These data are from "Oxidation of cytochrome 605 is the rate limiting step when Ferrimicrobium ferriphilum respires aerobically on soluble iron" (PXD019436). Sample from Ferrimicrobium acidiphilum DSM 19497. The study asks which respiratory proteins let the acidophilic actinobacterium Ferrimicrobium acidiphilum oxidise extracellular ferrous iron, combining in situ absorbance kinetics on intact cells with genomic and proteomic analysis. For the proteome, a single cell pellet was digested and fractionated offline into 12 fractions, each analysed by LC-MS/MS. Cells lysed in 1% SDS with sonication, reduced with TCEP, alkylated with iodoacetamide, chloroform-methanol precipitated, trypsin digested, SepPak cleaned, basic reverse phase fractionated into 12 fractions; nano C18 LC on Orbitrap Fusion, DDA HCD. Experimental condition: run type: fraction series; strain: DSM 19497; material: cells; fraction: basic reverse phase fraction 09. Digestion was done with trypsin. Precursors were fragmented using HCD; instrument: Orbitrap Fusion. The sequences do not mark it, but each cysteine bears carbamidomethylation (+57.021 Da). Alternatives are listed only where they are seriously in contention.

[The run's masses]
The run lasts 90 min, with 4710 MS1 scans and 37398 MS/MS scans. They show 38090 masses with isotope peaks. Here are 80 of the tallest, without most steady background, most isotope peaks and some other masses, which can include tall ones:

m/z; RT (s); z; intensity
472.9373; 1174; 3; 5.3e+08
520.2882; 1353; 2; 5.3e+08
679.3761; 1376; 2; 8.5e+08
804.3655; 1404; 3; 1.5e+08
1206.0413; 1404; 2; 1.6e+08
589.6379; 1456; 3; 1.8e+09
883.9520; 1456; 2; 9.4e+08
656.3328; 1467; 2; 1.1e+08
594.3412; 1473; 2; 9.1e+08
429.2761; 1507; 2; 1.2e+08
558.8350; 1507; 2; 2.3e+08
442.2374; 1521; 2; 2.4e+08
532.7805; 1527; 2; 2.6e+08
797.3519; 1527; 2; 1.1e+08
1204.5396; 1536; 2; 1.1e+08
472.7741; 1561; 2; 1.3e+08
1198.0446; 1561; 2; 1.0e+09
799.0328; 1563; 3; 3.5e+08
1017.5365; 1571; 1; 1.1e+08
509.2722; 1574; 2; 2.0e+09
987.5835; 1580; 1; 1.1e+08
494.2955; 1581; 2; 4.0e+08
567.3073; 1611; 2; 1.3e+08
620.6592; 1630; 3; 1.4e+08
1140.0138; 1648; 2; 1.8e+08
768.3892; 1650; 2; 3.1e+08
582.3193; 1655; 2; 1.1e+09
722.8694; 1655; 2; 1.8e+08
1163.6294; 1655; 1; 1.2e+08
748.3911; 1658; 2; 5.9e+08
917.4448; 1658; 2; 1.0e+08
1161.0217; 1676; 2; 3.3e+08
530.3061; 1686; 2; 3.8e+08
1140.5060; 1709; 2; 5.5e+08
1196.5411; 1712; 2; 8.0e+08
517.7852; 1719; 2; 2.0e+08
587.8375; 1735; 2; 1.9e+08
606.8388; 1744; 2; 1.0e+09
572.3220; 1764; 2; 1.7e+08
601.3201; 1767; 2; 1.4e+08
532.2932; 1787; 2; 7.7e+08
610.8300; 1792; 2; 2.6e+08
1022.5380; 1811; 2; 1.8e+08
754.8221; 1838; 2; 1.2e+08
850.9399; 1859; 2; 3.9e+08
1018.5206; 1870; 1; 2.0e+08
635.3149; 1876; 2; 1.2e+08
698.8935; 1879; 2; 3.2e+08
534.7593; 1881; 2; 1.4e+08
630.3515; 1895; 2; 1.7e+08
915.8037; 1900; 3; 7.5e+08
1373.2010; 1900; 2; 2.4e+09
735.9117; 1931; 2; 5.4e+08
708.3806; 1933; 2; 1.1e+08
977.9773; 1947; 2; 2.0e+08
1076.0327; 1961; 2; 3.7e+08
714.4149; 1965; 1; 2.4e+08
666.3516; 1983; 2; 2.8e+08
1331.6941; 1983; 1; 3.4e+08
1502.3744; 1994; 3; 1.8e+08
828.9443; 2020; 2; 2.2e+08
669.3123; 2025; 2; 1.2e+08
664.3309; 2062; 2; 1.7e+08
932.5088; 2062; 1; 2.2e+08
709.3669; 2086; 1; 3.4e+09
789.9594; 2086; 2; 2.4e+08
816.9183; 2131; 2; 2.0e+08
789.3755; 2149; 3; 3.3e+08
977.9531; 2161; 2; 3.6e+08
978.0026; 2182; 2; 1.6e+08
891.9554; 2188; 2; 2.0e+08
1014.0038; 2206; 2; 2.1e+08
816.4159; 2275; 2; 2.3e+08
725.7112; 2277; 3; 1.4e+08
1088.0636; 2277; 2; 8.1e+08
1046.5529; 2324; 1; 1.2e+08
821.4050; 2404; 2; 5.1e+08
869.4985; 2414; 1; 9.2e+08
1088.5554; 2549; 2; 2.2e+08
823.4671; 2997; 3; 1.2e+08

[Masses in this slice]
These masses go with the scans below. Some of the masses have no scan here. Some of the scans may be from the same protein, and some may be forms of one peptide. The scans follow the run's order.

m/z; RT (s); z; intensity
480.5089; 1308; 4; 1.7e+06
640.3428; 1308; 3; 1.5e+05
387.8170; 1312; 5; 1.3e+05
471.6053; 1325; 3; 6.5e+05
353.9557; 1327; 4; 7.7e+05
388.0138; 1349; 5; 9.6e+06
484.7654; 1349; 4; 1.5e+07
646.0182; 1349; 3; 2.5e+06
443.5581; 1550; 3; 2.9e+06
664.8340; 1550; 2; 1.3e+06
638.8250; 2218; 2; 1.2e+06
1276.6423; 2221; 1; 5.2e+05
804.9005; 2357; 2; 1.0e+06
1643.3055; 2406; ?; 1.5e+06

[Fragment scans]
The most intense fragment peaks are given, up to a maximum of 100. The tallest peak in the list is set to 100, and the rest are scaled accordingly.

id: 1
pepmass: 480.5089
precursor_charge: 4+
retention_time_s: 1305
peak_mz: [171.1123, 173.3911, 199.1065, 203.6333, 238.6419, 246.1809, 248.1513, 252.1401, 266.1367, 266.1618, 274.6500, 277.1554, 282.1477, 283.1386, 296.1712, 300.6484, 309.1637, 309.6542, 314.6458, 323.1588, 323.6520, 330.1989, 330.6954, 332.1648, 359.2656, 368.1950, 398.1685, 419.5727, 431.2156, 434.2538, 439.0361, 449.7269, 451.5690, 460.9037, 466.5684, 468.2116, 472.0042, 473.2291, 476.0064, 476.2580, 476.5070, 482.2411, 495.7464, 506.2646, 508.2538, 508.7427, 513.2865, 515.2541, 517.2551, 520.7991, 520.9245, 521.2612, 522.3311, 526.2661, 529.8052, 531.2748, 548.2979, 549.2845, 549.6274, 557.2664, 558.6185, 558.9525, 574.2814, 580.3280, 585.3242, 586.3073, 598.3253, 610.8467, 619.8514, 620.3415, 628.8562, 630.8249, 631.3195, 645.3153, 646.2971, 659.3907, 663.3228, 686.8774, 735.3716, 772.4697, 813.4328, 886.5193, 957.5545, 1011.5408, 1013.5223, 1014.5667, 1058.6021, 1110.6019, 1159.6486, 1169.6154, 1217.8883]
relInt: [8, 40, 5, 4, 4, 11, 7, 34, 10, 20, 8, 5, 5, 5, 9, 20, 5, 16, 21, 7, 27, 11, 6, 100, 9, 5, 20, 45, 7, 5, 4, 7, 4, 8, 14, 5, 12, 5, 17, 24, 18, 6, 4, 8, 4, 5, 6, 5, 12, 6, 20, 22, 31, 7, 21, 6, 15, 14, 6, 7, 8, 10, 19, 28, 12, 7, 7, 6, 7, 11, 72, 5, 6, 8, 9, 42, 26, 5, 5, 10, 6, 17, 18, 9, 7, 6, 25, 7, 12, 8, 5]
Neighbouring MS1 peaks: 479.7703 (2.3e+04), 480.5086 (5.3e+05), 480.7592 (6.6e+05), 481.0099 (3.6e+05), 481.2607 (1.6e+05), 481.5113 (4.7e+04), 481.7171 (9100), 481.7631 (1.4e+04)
Ranking:
1) HKPANDPTTANIHYLVK, 99%
Fragment assignments:
171.1123 int(PT-CO)
199.1065 int(PT)
246.1809 y2
248.1513 b2-H2O
266.1367 b5-NH3++
266.1618 b2
274.6500 b5++
277.1554 int(YL)
283.1386 int(PAN)
323.1588 b6-H2O++
323.6520 b6-NH3++
330.1989 y5++
332.1648 b6++
359.2656 y3
398.1685 int(PAND)
419.5727 y11+++
431.2156 b8++
434.2538 b4
466.5684 b13+++
473.2291 b9-NH3++
476.0064 p-H2O++++
476.2580 p-NH3++++
476.5070 p-NH3++++ iso1
508.2538 b10-H2O++
508.7427 b10-NH3++
513.2865 int(HYLV)
517.2551 b10++
520.7991 y9-H2O++
520.9245 b14+++
521.2612 b14+++ iso1
522.3311 y4
529.8052 y9++
531.2748 b5-NH3
548.2979 b5
558.6185 b15+++
558.9525 b15+++ iso1
574.2814 b11++
580.3280 y10++
598.3253 int(PTTANI)
619.8514 y11-H2O++
620.3415 y11-NH3++
628.8562 y11++
630.8249 b12++
645.3153 b6-H2O
646.2971 b6-NH3
659.3907 y5
663.3228 b6
772.4697 y6
886.5193 y7
957.5545 y8
1058.6021 y9
1159.6486 y10

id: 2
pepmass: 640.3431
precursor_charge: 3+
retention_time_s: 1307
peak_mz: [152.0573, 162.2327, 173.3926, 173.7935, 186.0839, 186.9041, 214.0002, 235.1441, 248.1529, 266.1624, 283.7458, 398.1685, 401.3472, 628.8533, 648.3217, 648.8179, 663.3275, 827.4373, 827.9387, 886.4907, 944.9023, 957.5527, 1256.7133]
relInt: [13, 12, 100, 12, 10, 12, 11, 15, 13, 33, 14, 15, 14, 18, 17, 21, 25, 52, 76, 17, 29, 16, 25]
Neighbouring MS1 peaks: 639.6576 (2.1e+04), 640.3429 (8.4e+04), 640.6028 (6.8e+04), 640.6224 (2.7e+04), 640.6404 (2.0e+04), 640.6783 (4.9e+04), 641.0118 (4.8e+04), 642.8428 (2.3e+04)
The same neutral mass as scan 1, at another charge and at about the same time. The peaks in common include scan 1's b2, b6, y8 and y11++.
Ranking:
1) HKPANDPTTANIHYLVK, 60%
2) something else, 40%
Fragment assignments:
248.1529 b2-H2O
266.1624 b2
398.1685 int(PAND)
628.8533 y11++
663.3275 b6
827.4373 y15++
827.9387 y15++ iso1
957.5527 y8
1256.7133 y11

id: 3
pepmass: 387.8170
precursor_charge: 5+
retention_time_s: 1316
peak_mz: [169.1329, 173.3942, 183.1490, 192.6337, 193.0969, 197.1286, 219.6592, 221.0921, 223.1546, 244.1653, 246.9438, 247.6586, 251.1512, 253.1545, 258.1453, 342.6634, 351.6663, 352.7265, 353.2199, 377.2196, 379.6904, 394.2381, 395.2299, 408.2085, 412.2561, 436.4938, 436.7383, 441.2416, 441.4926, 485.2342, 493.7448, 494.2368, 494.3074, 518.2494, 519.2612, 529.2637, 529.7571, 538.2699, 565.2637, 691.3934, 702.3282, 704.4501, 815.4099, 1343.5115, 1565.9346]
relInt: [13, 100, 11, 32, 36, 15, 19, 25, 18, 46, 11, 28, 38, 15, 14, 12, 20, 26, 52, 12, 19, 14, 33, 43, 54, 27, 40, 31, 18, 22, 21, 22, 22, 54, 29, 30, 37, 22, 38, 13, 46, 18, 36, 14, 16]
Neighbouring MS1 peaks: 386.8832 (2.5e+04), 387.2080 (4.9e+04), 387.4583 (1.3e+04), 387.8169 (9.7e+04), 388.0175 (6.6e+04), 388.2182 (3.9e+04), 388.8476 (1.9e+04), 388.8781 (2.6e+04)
Ranking:
1) GVQTHGIHTATGAPIHIPK, 60%
2) something else, 40%
Fragment assignments:
244.1653 y2
247.6586 y4++
352.7265 y6++
494.3074 y4
704.4501 y6
Likely co-fragmented peptide: SKPVVGYLHTGMEK/4 at m/z 387.21, with b4 412.2561, y5 565.2637, y6 702.3282, y7 815.4099

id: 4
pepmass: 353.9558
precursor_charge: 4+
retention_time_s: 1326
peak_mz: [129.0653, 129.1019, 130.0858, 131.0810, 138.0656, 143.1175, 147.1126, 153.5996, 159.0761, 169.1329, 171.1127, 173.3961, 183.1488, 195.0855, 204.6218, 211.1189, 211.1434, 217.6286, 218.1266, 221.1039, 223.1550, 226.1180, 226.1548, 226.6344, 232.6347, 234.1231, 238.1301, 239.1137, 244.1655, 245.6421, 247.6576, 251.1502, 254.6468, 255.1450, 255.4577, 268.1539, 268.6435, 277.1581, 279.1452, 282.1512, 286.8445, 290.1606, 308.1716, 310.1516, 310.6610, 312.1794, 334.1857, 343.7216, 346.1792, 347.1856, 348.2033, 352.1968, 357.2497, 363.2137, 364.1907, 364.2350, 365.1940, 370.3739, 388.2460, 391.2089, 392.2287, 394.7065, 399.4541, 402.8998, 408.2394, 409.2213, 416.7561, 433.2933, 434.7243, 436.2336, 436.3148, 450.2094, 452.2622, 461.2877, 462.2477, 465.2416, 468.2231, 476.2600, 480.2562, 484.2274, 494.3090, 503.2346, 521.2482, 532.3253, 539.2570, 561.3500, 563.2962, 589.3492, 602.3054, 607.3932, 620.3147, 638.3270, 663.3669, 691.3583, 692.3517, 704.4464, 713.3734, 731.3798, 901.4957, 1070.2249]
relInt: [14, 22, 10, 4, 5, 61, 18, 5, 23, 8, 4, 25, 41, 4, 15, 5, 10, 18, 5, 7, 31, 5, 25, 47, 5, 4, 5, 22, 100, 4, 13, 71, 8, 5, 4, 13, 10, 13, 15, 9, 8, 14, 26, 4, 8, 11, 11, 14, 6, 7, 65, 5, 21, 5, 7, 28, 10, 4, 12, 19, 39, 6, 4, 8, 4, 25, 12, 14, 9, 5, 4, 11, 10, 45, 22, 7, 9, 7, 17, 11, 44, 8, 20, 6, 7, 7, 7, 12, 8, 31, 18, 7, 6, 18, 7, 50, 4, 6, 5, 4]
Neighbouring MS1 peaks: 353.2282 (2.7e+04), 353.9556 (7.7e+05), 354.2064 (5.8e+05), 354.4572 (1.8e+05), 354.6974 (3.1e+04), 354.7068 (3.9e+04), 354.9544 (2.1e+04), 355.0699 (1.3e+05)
Ranking:
1) GIHTATGAPIHIPK, 99%
Fragment assignments:
129.1019 y1-H2O
130.0858 y1-NH3
143.1175 a2
147.1126 y1
171.1127 b2
226.1180 int(GAP)
226.1548 y2-H2O
244.1655 y2
247.6576 y4++
282.1512 b6-H2O++
290.1606 b3-H2O
308.1716 b3
310.1516 int(HTA)
310.6610 b7-H2O++
334.1857 int(IHT-H2O)
346.1792 b8-H2O++
348.2033 int(PIH)
352.1968 int(IHT)
357.2497 y3
364.2350 int(IHI)
388.2460 y7++
391.2089 b4-H2O
394.7065 b9-H2O++
408.2394 y8-NH3++
409.2213 b4
416.7561 y8++
452.2622 a5
461.2877 int(PIHI)
462.2477 b5-H2O
480.2562 b5
494.3090 y4
563.2962 b6-H2O
607.3932 y5
620.3147 b7-H2O
638.3270 b7
691.3583 b8-H2O
704.4464 y6
901.4957 b10-H2O

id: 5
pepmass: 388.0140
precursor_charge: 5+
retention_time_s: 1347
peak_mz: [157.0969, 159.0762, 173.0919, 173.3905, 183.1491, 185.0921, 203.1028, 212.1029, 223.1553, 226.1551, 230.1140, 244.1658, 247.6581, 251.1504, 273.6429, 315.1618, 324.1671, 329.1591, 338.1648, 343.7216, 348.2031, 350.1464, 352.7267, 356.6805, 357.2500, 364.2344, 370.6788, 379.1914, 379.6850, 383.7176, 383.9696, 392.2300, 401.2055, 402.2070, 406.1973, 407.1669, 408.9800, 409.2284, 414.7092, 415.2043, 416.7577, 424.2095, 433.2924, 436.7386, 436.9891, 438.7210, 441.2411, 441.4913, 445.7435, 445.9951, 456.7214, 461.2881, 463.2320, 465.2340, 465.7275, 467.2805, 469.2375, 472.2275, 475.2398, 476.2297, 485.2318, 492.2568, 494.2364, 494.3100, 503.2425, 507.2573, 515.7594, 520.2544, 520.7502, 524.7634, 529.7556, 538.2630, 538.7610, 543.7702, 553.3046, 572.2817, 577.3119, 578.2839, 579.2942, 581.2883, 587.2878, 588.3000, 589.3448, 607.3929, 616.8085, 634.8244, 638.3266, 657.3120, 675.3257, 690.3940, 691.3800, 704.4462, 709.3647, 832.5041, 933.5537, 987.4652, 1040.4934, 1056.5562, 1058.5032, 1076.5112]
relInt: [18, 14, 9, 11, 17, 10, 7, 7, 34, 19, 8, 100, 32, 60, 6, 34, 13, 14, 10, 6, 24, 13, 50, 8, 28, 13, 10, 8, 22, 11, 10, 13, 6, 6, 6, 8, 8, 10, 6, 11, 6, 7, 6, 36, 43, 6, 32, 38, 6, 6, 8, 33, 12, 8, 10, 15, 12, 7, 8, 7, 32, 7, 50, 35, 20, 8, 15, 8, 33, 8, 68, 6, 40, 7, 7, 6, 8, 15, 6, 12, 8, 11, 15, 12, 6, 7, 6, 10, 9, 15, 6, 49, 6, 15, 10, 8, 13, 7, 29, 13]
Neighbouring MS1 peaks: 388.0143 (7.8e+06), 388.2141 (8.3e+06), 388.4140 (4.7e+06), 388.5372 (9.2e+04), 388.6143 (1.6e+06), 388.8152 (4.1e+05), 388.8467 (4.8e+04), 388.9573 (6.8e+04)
Against scan 4, the neutral mass is about 523.24 Da heavier. Recurring here: that scan's y2, y3, y4, y4++, y5, y6 and y8++.
Ranking:
1) GVQ(+0.98)THGIHTATGAPIHIPK, 85%
2) something else, 15%
Fragment assignments:
157.0969 b2
212.1029 int(ATG-H2O)
226.1551 y2-H2O
230.1140 int(ATG)
244.1658 y2
247.6581 y4++
348.2031 int(PIH)
352.7267 y6++
357.2500 y3
364.2344 int(IHI)
416.7577 y8++
461.2881 int(PIHI)
467.2805 y9++
494.3100 y4
543.7702 b11-H2O++
572.2817 b12-H2O++
581.2883 b12++
607.3929 y5
616.8085 b13++
704.4462 y6
832.5041 y8
933.5537 y9

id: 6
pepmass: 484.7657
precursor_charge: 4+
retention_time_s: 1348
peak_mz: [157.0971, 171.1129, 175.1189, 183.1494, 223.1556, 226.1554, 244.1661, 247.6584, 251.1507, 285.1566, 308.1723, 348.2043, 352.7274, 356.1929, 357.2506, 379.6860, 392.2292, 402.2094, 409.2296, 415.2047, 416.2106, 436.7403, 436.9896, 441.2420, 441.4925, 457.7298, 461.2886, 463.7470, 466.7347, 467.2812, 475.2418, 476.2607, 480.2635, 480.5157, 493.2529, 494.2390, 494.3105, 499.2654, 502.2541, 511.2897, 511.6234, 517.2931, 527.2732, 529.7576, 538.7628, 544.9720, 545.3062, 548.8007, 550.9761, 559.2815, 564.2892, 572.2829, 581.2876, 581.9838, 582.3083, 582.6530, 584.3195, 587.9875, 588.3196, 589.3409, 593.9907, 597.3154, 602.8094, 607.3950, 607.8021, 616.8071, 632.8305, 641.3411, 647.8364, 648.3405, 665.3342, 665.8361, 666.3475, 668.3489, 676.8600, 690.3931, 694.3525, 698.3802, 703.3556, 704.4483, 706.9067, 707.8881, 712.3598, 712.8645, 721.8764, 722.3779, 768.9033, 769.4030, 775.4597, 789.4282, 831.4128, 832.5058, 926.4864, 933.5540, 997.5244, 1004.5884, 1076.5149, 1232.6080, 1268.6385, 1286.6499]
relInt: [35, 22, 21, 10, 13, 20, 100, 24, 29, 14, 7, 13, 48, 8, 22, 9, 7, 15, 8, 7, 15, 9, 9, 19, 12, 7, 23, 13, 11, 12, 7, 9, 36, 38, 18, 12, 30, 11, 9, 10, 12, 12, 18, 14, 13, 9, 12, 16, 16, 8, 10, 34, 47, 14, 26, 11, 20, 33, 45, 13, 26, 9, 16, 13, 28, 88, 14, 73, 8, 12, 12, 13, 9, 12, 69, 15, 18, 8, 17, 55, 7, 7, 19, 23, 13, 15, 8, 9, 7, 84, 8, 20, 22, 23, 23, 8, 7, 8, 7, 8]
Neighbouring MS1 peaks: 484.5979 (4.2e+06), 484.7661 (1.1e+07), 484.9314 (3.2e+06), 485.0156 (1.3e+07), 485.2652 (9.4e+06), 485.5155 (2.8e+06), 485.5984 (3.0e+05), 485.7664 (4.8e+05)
Same neutral mass as scan 5, in a different charge state and at about the same time. Recurring here: that scan's y4, y4++, y5, y6, y6++, y8, y9 and y9++.
Ranking:
1) GVQ(+0.98)THGIHTATGAPIHIPK, 85%
2) something else, 15%
Fragment assignments:
157.0971 b2
171.1129 int(GI)
223.1556 int(IH-CO)
226.1554 y2-H2O
244.1661 y2
247.6584 y4++
251.1507 int(IH)
308.1723 int(HGI)
348.2043 int(PIH)
352.7274 y6++
357.2506 y3
416.2106 b8++
457.7298 b9-H2O++
461.2886 int(PIHI)
466.7347 b9++
467.2812 y9++
480.2635 p-H2O++++
480.5157 p-NH3++++
493.2529 b10-H2O++
494.3105 y4
502.2541 b10++
517.2931 y15+++
527.2732 b16+++
550.9761 y16+++
572.2829 b12-H2O++
581.2876 b12++
593.9907 y17+++
597.3154 b18+++
607.3950 y5
607.8021 b13-H2O++
616.8071 b13++
665.3342 b14++
665.8361 b14++ iso1
694.3525 b7
704.4483 y6
706.9067 y14++
712.8645 b15-H2O++
721.8764 b15++
722.3779 b15++ iso1
831.4128 b8
832.5058 y8
933.5540 y9
1004.5884 y10
1232.6080 b13

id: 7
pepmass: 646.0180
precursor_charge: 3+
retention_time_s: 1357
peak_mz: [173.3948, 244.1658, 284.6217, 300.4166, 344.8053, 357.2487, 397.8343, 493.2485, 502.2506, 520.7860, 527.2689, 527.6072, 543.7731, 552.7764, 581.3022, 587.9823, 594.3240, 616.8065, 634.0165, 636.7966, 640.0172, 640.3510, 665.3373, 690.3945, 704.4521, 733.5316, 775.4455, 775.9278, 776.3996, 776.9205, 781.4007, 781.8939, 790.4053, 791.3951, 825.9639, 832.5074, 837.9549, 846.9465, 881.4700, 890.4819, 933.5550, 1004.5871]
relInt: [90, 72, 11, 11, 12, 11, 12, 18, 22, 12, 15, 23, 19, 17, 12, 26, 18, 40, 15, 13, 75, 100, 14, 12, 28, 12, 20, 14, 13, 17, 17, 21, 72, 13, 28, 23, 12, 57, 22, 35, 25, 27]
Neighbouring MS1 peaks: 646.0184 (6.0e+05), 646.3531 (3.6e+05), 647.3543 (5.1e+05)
Same neutral mass as scan 5, at another charge and at about the same time. The peaks in common include that scan's b13++, y2, y3, y6, y8 and y9.
Ranking:
1) GVQ(+0.98)THGIHTATGAPIHIPK, 90%
Fragment assignments:
244.1658 y2
357.2487 y3
493.2485 b10-H2O++
502.2506 b10++
543.7731 b11-H2O++
552.7764 b11++
616.8065 b13++
640.0172 p-H2O+++
640.3510 p-NH3+++
665.3373 b14++
704.4521 y6
775.4455 y15++
781.4007 b16-H2O++
781.8939 b16-NH3++
790.4053 b16++
825.9639 y16++
832.5074 y8
837.9549 b17-H2O++
846.9465 b17++
881.4700 y17-H2O++
890.4819 y17++
933.5550 y9
1004.5871 y10

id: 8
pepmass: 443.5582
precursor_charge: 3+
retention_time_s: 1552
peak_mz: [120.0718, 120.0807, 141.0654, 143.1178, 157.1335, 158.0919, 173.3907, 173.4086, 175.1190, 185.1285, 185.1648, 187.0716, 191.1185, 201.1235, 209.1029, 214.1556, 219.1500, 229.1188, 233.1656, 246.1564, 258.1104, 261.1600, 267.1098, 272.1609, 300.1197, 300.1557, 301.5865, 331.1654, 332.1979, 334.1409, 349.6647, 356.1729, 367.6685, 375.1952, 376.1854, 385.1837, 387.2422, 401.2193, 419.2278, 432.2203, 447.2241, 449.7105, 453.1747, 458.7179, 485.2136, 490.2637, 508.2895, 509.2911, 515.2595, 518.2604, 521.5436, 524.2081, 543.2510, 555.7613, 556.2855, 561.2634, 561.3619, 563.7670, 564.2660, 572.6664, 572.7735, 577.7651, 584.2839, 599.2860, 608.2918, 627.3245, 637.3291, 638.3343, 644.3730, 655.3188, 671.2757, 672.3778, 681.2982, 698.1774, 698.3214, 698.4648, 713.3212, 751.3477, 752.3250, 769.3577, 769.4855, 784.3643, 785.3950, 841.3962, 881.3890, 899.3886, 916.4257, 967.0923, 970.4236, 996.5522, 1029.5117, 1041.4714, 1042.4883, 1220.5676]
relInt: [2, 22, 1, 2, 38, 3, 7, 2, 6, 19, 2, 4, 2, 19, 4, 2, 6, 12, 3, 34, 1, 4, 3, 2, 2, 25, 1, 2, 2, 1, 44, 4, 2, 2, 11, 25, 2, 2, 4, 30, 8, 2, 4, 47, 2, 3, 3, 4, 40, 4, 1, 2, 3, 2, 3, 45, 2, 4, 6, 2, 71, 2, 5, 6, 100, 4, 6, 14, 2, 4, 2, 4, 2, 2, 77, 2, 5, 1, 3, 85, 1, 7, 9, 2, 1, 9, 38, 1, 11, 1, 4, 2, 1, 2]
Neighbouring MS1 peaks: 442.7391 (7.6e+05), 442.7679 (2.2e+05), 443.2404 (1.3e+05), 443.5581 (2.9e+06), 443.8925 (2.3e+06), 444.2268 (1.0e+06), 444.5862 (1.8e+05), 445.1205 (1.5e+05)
Ranking:
1) IADLFAHEGEAR, 99%
Fragment assignments:
120.0807 immonium F
157.1335 a2
158.0919 y1-NH3
175.1190 y1
185.1285 b2
187.0716 int(AD)
201.1235 int(DL-CO)
209.1029 int(AH)
229.1188 int(DL)
233.1656 int(LF-CO)
246.1564 y2
258.1104 int(GEA)
261.1600 int(LF)
267.1098 int(HE)
272.1609 a3
300.1557 b3
332.1979 int(LFA)
349.6647 y6++
356.1729 int(FAH)
375.1952 y3
376.1854 int(DLF)
385.1837 y7++
432.2203 y4
447.2241 int(ADLF)
449.7105 y8-H2O++
453.1747 int(HEGE)
458.7179 y8++
485.2136 int(FAHE)
515.2595 y9++
543.2510 y5-H2O
561.2634 y5
563.7670 y10-H2O++
572.7735 y10++
599.2860 y11-H2O++
608.2918 y11++
681.2982 y6-NH3
698.3214 y6
751.3477 y7-H2O
769.3577 y7
916.4257 y8
1029.5117 y9

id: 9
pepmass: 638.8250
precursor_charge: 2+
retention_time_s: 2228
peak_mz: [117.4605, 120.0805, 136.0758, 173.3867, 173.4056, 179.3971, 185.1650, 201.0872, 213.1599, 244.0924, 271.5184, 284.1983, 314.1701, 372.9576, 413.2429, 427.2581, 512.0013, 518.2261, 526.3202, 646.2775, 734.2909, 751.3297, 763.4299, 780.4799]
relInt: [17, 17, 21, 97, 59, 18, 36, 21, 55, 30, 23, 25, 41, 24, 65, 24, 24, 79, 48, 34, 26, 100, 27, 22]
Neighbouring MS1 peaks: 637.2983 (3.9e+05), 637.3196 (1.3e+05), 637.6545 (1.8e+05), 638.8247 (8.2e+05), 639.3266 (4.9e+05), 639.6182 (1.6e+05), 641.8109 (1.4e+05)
Ranking:
1) VLAELPASFDQS, 90%
Fragment assignments:
120.0805 immonium F
185.1650 a2
201.0872 int(AE)
213.1599 b2
244.0924 int(DQ)
284.1983 b3
314.1701 int(LAE)
413.2429 b4
427.2581 int(LAEL)
518.2261 int(PASFD)
526.3202 b5
734.2909 y7-NH3
751.3297 y7
763.4299 b8-H2O

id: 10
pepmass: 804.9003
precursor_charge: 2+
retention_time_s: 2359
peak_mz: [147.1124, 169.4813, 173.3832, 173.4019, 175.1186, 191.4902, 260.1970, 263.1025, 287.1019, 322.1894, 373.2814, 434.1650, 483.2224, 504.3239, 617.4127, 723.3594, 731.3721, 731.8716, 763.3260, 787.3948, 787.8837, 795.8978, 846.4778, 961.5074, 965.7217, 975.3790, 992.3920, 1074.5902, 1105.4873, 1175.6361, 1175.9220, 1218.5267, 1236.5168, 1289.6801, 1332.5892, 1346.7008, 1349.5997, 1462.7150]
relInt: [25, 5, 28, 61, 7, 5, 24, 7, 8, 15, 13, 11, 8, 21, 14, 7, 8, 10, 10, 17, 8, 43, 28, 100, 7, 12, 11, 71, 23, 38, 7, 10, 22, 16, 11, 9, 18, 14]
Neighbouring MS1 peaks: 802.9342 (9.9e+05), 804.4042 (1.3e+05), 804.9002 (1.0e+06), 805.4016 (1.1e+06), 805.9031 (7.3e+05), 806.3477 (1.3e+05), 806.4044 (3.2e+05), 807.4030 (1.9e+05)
Ranking: no reliable match

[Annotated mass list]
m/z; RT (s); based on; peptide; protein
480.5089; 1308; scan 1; HKPANDPTTANIHYLVK; sipT
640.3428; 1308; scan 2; HKPANDPTTANIHYLVK (uncertain); sipT, if the peptide is right
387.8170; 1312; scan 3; GVQTHGIHTATGAPIHIPK (uncertain); sipT, if the peptide is right
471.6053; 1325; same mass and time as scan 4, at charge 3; GIHTATGAPIHIPK; sipT
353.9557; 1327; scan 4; GIHTATGAPIHIPK; sipT
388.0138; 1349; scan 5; GVQ(+0.98)THGIHTATGAPIHIPK; sipT
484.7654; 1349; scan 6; GVQ(+0.98)THGIHTATGAPIHIPK; sipT
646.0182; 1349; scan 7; GVQ(+0.98)THGIHTATGAPIHIPK; sipT
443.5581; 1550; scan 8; IADLFAHEGEAR; aroK3
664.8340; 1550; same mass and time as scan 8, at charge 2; IADLFAHEGEAR; aroK3
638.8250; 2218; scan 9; VLAELPASFDQS; aroK3
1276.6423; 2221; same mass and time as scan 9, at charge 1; VLAELPASFDQS; aroK3
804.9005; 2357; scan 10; unassigned; -
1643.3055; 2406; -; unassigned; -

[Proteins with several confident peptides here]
- Scans 1, 4, 5, 6 and 7: 3 peptides of Signal peptidase I (sipT, A0A0D8FXK4). These scans cover residues 85-101 and 133-151 of its 195 residues. Scans 2 and 3 may belong here too.
- Scans 8 and 9: 2 peptides of Shikimate kinase (aroK3, A0A0D8FRL9). These scans cover residues 60-71 and 173-184 of its 184 residues.